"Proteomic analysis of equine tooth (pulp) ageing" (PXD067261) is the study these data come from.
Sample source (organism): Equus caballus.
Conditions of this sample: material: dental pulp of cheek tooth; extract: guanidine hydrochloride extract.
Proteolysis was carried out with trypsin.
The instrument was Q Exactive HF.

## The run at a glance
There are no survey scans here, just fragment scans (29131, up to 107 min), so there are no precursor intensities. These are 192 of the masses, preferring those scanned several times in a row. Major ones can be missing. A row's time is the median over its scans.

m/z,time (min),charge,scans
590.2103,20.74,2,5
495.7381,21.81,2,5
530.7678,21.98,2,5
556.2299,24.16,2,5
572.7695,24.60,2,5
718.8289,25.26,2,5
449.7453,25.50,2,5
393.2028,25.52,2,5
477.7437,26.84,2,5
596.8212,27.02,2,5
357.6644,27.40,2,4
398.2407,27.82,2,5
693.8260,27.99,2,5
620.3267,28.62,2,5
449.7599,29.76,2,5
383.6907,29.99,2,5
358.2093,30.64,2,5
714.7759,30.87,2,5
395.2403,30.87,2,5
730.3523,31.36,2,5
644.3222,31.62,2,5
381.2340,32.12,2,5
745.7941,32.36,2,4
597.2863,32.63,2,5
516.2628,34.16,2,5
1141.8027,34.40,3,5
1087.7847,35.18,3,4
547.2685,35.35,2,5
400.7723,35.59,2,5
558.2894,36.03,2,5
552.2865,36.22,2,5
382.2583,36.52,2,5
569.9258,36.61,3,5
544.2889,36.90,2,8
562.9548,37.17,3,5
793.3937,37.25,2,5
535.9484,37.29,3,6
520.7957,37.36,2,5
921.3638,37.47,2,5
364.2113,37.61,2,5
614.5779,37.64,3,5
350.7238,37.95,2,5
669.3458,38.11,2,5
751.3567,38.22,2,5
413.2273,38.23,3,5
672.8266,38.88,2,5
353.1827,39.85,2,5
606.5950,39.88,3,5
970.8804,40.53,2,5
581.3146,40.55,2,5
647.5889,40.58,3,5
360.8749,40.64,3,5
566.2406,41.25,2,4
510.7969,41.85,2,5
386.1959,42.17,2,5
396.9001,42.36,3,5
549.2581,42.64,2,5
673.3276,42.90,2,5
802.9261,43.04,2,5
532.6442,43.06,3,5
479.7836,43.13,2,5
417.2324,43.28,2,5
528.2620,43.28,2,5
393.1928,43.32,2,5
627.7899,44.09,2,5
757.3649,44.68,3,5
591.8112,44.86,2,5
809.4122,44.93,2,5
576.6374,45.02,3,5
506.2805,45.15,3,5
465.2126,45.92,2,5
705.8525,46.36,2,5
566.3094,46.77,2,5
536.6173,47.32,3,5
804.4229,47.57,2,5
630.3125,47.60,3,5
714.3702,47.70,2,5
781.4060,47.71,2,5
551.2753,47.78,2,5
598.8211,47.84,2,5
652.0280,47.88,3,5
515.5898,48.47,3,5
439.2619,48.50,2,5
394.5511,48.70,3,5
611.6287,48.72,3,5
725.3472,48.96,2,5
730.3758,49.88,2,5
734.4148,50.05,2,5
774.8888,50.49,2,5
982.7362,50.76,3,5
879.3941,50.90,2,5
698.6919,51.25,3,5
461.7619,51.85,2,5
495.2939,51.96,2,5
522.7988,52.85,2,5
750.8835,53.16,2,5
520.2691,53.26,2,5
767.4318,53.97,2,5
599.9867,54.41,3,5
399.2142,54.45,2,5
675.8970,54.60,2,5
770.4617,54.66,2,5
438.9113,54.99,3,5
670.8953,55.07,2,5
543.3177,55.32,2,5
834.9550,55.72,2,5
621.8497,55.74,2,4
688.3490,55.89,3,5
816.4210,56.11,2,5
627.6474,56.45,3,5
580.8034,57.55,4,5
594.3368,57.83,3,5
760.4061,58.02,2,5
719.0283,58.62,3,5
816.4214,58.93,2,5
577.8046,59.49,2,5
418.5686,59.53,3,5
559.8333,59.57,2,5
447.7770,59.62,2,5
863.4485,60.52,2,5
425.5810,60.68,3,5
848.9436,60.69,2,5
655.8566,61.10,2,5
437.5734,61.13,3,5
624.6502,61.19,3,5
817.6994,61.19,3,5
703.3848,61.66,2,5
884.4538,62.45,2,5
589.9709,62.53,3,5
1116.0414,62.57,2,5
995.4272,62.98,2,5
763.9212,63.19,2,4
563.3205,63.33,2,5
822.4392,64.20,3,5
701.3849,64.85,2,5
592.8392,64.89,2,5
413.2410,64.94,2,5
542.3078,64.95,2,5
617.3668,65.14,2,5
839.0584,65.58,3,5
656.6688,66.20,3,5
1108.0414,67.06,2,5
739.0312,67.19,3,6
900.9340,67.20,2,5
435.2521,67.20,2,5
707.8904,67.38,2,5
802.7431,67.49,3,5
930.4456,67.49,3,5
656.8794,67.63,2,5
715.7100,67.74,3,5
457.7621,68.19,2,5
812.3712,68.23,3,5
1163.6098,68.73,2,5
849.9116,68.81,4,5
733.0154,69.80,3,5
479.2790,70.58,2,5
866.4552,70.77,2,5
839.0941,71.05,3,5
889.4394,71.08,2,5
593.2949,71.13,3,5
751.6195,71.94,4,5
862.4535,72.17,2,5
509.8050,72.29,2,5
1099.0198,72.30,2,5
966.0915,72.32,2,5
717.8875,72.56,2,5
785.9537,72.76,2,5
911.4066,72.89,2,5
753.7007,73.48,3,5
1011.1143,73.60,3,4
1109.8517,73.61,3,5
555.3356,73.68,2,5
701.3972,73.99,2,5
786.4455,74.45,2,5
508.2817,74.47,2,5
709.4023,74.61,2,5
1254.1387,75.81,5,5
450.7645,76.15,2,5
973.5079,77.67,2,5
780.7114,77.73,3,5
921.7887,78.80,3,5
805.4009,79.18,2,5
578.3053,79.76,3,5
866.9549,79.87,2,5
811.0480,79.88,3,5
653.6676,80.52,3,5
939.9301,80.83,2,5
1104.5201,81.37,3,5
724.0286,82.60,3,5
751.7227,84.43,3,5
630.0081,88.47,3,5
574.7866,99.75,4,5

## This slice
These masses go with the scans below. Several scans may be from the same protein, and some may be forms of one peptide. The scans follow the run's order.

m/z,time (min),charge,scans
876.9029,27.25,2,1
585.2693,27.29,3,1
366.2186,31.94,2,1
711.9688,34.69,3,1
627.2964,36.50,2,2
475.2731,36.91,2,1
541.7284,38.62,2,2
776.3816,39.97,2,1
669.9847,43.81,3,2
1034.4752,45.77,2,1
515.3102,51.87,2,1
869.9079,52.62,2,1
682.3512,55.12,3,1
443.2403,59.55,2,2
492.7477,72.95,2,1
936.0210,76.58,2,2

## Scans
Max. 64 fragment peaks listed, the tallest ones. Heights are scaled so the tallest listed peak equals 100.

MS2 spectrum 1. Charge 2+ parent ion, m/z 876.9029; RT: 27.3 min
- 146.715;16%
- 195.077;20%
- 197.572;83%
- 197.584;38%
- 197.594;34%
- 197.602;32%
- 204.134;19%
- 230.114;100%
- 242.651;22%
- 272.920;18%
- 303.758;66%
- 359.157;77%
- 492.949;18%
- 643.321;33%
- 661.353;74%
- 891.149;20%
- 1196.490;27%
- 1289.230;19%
Possible identities: {"TQEVVC[Carbamidomethyl]TNC[Carbamidomethyl]PTGTTGK": "90%"}
Assignments:
- 204.134: y2
- 230.114: b2
- 359.157: b3
- 661.353: y7

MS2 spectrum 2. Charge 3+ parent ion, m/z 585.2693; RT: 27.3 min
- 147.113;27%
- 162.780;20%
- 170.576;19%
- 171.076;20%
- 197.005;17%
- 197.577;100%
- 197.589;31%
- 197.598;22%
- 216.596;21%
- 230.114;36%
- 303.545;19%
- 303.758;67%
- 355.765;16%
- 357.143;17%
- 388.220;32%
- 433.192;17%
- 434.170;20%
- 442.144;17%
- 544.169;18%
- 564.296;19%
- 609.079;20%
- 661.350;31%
Possible identities: {"TQEVVC[Carbamidomethyl]TNC[Carbamidomethyl]PTGTTGK selected as M+1": "85%"}
Assignments:
- 147.113: y1
- 230.114: b2
- 388.220: y4-18
- 564.296: y6
- 661.350: y7

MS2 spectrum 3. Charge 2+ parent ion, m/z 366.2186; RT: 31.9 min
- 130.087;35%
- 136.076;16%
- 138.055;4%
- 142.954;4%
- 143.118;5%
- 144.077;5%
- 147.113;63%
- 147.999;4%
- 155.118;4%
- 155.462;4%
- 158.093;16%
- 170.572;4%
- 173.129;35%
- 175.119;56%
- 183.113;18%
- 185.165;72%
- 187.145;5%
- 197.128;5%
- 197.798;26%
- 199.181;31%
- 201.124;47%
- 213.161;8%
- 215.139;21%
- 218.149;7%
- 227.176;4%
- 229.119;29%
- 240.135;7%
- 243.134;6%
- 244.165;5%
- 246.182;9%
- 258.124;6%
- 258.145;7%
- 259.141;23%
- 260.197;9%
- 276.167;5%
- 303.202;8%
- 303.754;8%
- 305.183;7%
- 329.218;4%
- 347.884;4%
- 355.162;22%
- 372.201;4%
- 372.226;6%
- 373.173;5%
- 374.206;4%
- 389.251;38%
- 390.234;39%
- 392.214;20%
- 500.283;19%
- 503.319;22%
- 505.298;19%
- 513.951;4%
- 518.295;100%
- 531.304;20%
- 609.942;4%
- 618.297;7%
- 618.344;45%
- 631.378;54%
Possible identities: {"IDISGVK": "99%"}
Assignments:
- 130.087: y1-17
- 147.113: y1
- 201.124: a2
- 229.119: b2
- 240.135: internal ISG-18
- 246.182: y2
- 258.145: internal ISG
- 303.202: y3
- 372.226: y4-18
- 373.173: internal DISG
- 390.234: y4
- 503.319: y5
- 618.344: y6

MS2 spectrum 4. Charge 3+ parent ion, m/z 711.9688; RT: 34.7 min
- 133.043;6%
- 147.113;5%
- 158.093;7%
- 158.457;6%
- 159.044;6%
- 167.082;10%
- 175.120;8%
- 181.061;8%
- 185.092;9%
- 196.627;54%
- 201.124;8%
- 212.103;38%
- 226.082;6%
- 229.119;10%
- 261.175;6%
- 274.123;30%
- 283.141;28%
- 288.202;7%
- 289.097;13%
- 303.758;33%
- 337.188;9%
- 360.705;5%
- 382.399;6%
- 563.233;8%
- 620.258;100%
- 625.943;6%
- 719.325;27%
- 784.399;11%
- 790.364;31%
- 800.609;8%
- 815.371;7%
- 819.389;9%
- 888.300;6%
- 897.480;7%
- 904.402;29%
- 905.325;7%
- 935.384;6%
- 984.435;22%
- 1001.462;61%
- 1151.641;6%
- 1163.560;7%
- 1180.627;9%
Possible identities: {"LC[Carbamidomethyl]QC[Carbamidomethyl]NDNIDPNAVGNC[Carbamidomethyl]NR": "99%"}
Assignments:
- 133.043: C(cam) immonium
- 158.093: y1-17
- 175.120: y1
- 201.124: internal ID-28
- 212.103: internal PN
- 229.119: internal ID
- 274.123: b2
- 283.141: internal PNA
- 289.097: internal C[Carbamidomethyl]Q
- 563.233: y4
- 620.258: y5
- 719.325: y6
- 790.364: y7
- 888.300: b7-17
- 904.402: y8
- 905.325: b7
- 984.435: y9-17
- 1001.462: y9

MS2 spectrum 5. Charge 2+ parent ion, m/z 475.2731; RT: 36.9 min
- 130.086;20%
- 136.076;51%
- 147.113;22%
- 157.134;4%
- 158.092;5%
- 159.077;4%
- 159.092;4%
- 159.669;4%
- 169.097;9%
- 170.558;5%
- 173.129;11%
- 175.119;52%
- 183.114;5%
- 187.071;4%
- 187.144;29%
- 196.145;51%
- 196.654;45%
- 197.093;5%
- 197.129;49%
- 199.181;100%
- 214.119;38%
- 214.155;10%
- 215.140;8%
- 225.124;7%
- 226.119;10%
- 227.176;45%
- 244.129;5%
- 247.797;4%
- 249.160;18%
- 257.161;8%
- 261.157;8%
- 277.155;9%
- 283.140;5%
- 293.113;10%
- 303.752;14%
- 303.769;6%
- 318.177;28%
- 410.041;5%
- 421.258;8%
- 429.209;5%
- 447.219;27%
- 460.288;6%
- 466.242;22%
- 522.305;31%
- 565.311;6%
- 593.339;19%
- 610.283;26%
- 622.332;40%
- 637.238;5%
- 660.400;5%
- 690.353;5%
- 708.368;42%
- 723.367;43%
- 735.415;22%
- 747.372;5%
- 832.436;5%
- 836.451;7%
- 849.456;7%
Possible identities: {"LLIYEGNK": "99%"}
Assignments:
- 130.086: y1-17
- 136.076: Y immonium
- 147.113: y1
- 199.181: a2
- 227.176: b2
- 244.129: y2-17
- 261.157: y2
- 318.177: y3
- 429.209: y4-18
- 447.219: y4
- 610.283: y5
- 723.367: y6
- 836.451: y7

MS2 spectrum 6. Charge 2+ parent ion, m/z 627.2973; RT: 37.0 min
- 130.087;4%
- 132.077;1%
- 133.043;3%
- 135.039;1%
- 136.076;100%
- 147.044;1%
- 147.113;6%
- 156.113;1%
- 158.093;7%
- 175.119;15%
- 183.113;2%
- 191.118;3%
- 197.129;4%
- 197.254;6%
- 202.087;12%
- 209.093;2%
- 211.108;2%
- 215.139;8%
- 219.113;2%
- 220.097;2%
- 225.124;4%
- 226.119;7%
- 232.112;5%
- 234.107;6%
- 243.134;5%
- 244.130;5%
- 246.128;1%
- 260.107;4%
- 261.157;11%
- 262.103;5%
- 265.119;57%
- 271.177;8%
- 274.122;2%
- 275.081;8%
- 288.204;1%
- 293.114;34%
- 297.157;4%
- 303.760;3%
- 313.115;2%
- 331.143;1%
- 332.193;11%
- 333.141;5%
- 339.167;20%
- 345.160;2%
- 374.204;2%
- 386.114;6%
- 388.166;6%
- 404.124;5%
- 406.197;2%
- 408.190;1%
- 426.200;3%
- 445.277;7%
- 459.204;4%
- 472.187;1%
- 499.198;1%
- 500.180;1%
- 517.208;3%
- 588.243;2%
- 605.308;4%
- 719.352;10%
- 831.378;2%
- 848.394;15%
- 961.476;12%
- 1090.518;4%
Possible identities: {"YEIENC[Carbamidomethyl]LANK": "99%"}
Assignments:
- 130.087: y1-17
- 133.043: C(cam) immonium
- 136.076: Y immonium
- 147.113: y1
- 215.139: internal EI-28
- 225.124: internal EI-18
- 243.134: internal EI
- 244.130: y2-17
- 246.128: internal C[Carbamidomethyl]L-28
- 261.157: y2
- 265.119: a2
- 274.122: internal C[Carbamidomethyl]L
- 275.081: internal NC[Carbamidomethyl]
- 293.114: b2
- 332.193: y3
- 345.160: internal C[Carbamidomethyl]LA
- 386.114: internal ENC[Carbamidomethyl]-18
- 388.166: internal NC[Carbamidomethyl]L
- 404.124: internal ENC[Carbamidomethyl]
- 406.197: b3
- 445.277: y4
- 459.204: internal NC[Carbamidomethyl]LA
- 517.208: internal IENC[Carbamidomethyl]
- 605.308: y5
- 719.352: y6
- 848.394: y7
- 961.476: y8
- 1090.518: y9

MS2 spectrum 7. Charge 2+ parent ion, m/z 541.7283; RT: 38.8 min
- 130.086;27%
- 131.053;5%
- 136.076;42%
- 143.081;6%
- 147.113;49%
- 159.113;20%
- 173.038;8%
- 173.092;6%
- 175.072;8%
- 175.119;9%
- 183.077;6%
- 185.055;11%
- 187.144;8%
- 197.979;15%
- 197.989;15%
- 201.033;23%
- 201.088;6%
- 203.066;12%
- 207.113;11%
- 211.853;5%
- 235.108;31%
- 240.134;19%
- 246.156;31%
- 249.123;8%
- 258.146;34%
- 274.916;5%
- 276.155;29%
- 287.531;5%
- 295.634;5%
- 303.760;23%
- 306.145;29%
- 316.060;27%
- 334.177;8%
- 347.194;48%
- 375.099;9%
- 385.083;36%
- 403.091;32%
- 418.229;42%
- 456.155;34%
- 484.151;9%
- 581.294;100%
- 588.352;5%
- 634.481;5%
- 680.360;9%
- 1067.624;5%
Possible identities: {"C[Pyro-carbamidomethyl]GDSVYAAEK": "75%"}
Assignments:
- 130.086: y1-17
- 136.076: Y immonium
- 143.081: internal AA
- 147.113: y1
- 173.038: a2
- 173.092: internal AE-28
- 175.072: internal DS-28
- 183.077: internal AE-18
- 185.055: internal DS-18
- 201.033: b2
- 201.088: internal AE
- 203.066: internal DS
- 207.113: internal YA-28
- 235.108: internal YA
- 258.146: y2-18
- 276.155: y2
- 306.145: internal YAA
- 316.060: b3
- 334.177: internal VYA
- 347.194: y3
- 375.099: a4
- 385.083: b4-18
- 403.091: b4
- 418.229: y4
- 484.151: b5-18
- 581.294: y5
- 680.360: y6

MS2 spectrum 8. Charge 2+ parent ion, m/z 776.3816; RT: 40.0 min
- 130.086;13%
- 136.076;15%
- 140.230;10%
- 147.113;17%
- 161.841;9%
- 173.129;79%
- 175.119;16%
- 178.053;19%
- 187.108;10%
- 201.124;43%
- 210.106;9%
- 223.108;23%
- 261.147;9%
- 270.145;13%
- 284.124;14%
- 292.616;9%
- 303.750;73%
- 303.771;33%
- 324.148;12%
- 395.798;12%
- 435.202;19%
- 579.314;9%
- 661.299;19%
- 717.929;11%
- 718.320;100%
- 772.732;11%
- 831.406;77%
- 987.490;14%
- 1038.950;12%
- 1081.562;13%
Possible identities: {"TVSYNGVLGPEC[Carbamidomethyl]GAK": "99%"}
Assignments:
- 130.086: y1-17
- 136.076: Y immonium
- 147.113: y1
- 173.129: a2
- 187.108: internal VS
- 201.124: b2
- 270.145: b3-18
- 284.124: internal GPE
- 435.202: y4
- 661.299: y6
- 718.320: y7
- 831.406: y8
- 987.490: y10

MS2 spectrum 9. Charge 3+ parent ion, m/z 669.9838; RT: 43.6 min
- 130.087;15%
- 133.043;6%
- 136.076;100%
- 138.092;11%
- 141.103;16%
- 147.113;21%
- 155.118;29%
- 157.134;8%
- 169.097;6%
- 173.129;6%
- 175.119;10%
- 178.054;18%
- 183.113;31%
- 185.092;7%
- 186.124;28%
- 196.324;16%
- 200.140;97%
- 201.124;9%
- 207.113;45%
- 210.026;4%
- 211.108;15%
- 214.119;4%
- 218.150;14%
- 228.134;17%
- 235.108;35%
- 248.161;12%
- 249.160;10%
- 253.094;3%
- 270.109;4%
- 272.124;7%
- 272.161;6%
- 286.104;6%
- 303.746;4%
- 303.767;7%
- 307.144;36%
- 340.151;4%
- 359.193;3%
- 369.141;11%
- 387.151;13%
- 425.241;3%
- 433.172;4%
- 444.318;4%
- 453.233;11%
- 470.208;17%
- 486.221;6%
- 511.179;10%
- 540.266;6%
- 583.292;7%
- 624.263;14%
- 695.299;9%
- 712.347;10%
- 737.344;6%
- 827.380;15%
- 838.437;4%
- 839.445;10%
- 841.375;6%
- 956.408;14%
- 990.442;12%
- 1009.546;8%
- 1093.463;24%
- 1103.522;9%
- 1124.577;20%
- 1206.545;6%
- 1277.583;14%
Possible identities: {"NLDSTTVAIHDEEIYC[Carbamidomethyl]K": "99%"}
Assignments:
- 130.087: y1-17
- 133.043: C(cam) immonium
- 136.076: Y immonium
- 147.113: y1
- 173.129: internal TV-28
- 183.113: internal TV-18
- 200.140: a2
- 201.124: internal TV
- 211.108: b2-17
- 228.134: b2
- 253.094: internal HD
- 272.161: internal TVA
- 307.144: y2
- 470.208: y3
- 511.179: internal HDEE
- 583.292: y4
- 841.375: y6
- 956.408: y7
- 1093.463: y8
- 1206.545: y9
- 1277.583: y10
Apparently also in the isolation window: YALYDATYETK, 2+, precursor 669.32. Ions: b2 235.108, y2 248.161, y4 540.266, y6 712.347, y7 827.380, y8 990.442, y9 1103.522

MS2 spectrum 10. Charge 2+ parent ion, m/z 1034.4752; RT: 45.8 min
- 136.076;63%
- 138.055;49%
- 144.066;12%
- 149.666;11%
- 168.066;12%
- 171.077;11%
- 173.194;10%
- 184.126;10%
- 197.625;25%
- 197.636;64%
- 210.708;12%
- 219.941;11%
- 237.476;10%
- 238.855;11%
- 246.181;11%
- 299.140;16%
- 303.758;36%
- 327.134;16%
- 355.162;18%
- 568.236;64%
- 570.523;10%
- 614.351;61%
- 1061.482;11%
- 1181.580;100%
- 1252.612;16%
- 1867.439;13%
Possible identities: {"YYSELC[Carbamidomethyl]APPGNSDPEQLK": "60%"}
Assignments:
- 136.076: Y immonium
- 299.140: a2
- 327.134: b2
- 355.162: internal PEQ
- 568.236: internal PPGNSD
- 614.351: y5
- 1181.580: y11
- 1252.612: y12

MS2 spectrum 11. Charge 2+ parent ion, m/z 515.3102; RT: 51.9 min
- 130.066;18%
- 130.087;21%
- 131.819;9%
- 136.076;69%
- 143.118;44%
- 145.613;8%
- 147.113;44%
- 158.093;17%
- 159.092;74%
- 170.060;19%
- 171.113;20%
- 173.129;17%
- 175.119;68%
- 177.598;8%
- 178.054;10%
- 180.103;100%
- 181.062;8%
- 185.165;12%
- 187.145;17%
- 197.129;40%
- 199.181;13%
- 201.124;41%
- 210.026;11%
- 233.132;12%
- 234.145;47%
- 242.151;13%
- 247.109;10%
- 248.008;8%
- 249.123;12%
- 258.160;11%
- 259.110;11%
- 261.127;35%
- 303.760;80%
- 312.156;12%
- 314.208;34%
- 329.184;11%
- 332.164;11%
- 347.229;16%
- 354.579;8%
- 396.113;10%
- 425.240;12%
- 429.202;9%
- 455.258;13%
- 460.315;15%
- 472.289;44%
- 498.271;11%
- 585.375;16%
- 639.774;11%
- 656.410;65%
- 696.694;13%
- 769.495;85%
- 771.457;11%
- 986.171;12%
Possible identities: {"IM[Oxidation]LALPTVR": "99%"}
Assignments:
- 158.093: y1-17
- 175.119: y1
- 197.129: b2-64
- 233.132: a2
- 261.127: b2
- 332.164: internal M[Oxidation]LA
- 455.258: y4-17
- 472.289: y4
- 585.375: y5
- 656.410: y6
- 769.495: y7

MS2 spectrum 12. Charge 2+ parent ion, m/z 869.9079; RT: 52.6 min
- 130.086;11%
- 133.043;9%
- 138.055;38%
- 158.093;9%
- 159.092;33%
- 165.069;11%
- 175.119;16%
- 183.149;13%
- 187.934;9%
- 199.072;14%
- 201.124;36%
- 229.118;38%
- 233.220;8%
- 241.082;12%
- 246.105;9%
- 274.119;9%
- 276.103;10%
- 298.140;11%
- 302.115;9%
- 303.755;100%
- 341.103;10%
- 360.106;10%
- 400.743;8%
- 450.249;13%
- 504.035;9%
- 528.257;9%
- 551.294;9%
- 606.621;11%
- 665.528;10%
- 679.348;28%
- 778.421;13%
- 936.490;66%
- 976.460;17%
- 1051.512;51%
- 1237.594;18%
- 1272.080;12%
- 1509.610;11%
Possible identities: {"VESADWDSAVQTGFAR": "99%"}
Assignments:
- 158.093: y1-17
- 159.092: W immonium
- 175.119: y1
- 201.124: a2
- 229.118: b2
- 274.119: internal DW-28
- 298.140: b3-18
- 302.115: internal DW
- 450.249: y4
- 551.294: y5
- 679.348: y6
- 778.421: y7
- 936.490: y9
- 1051.512: y10
- 1237.594: y11

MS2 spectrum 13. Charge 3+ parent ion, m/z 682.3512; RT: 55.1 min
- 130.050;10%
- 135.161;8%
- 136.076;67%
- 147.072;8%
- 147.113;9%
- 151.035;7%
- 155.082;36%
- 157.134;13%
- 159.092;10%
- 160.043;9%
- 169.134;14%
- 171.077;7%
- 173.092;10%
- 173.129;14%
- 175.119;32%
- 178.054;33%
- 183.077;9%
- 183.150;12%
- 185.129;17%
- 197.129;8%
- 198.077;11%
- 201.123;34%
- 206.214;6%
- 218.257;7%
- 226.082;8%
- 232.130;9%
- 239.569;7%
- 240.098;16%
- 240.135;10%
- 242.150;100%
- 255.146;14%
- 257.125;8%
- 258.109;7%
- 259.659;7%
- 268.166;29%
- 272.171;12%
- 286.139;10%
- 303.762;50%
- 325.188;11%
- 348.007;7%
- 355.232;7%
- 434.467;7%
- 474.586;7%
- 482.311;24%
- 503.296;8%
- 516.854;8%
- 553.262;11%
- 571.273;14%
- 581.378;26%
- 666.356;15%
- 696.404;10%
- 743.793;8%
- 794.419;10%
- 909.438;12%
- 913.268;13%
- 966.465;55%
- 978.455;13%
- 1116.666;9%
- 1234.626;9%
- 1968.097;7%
Possible identities: {"EAEQLLQGPLGDQYQTVR": "90%"}
Assignments:
- 136.076: Y immonium
- 173.092: a2
- 175.119: y1
- 183.077: b2-18
- 268.166: internal GPL
- 286.139: internal LGD
- 325.188: internal GPLG
- 355.232: internal QLL
- 503.296: y4
- 553.262: b5-18
- 571.273: b5
- 666.356: y5
- 794.419: y6
- 909.438: y7
- 966.465: y8

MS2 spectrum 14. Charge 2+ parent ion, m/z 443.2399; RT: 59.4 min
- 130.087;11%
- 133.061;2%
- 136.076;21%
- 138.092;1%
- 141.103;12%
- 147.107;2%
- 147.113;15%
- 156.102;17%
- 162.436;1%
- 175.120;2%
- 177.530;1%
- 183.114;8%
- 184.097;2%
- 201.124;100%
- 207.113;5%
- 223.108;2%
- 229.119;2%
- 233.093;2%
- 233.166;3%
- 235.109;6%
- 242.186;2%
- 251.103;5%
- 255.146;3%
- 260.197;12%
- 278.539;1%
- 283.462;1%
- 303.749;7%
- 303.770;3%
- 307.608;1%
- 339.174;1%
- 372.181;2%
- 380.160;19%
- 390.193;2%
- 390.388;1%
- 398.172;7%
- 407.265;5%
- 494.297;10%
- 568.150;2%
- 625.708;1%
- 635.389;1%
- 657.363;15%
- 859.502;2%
Possible identities: {"DIYSFLK": "98%"}
Assignments:
- 130.087: y1-17
- 136.076: Y immonium
- 147.113: y1
- 201.124: a2
- 207.113: internal SF-28
- 223.108: internal YS-28
- 229.119: b2
- 233.093: internal YS-18
- 235.109: internal SF
- 242.186: y2-18
- 251.103: internal YS
- 260.197: y2
- 380.160: internal YSF-18
- 398.172: internal YSF
- 407.265: y3
- 494.297: y4
- 657.363: y5

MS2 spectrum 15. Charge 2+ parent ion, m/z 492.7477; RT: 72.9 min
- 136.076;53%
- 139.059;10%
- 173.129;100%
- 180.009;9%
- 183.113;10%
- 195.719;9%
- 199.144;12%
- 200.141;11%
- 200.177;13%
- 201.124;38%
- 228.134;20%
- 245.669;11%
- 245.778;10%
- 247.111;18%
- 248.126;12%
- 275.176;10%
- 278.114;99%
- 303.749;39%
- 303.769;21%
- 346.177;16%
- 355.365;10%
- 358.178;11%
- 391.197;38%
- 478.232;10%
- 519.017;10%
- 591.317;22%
Possible identities: {"TVYNLFMP": "98%"}
Assignments:
- 136.076: Y immonium
- 173.129: a2
- 183.113: b2-18
- 200.141: internal NL-28
- 201.124: b2
- 228.134: internal NL
- 247.111: y2
- 278.114: internal YN
- 346.177: b3-18
- 391.197: internal YNL
- 478.232: b4
- 591.317: b5

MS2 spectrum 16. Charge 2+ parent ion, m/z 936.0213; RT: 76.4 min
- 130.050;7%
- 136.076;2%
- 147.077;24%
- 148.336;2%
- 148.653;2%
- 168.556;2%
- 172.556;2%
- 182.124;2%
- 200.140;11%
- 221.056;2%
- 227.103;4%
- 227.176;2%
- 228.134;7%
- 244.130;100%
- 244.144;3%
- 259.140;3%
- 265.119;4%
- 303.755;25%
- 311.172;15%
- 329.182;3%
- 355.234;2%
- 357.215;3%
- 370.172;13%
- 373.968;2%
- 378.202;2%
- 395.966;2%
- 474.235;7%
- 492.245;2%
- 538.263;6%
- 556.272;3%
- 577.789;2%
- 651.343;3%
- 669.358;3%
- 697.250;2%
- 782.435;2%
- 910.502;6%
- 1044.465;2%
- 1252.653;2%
Possible identities: {"NITYLPSGQSVLLQLPQ": "90%"}
Assignments:
- 130.050: y1-17
- 136.076: Y immonium
- 147.077: y1
- 200.140: a2
- 227.103: y2-17
- 227.176: internal LL
- 228.134: b2
- 244.130: y2
- 265.119: internal TY
- 311.172: b3-18
- 329.182: b3
- 355.234: internal LLQ
- 357.215: y3
- 370.172: internal PSGQ
- 378.202: internal ITY
- 474.235: b4-18
- 492.245: b4
- 556.272: internal PSGQSV

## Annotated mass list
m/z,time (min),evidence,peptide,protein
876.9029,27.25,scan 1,TQEVVC[Carbamidomethyl]TNC[Carbamidomethyl]PTGTTGK,LAMC1
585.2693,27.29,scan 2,TQEVVC[Carbamidomethyl]TNC[Carbamidomethyl]PTGTTGK selected as M+1,LAMC1
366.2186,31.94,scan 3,IDISGVK,60S ribosomal protein L6 (A0A9L0TLM5)
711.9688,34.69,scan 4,LC[Carbamidomethyl]QC[Carbamidomethyl]NDNIDPNAVGNC[Carbamidomethyl]NR,LAMC1
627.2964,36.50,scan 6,YEIENC[Carbamidomethyl]LANK,A2M
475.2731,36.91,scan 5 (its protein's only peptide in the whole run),LLIYEGNK,IGL (rests on one peptide)
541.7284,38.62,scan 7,C[Pyro-carbamidomethyl]GDSVYAAEK (uncertain),"Cysteine and glycine-rich protein 2 (A0A9L0RNX2), if the peptide is right"
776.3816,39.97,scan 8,TVSYNGVLGPEC[Carbamidomethyl]GAK,TGM2
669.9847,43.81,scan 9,NLDSTTVAIHDEEIYC[Carbamidomethyl]K,Cysteine and glycine-rich protein 2 (A0A9L0RNX2)
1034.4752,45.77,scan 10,YYSELC[Carbamidomethyl]APPGNSDPEQLK (uncertain),"PGM2, if the peptide is right"
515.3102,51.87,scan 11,IM[Oxidation]LALPTVR,ANO7
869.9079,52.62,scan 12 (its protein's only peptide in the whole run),VESADWDSAVQTGFAR,HEBP2 (rests on one peptide)
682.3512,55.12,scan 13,EAEQLLQGPLGDQYQTVR,LAMB2
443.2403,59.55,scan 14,DIYSFLK,A2M
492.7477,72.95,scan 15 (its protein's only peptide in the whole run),TVYNLFMP,GSTA4 (rests on one peptide)
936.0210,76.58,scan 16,NITYLPSGQSVLLQLPQ,PHB1

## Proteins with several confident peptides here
- Scans 1, 2 and 4: 2 peptides of Laminin subunit gamma-1 (LAMC1, F7CV04). These scans cover residues 790-805 and 830-847 of its 1612 residues.
- Scans 6 and 14: 2 peptides of Alpha-2-macroglobulin (A2M, F6RI47). These scans cover residues 558-567 and 667-673 of its 1476 residues.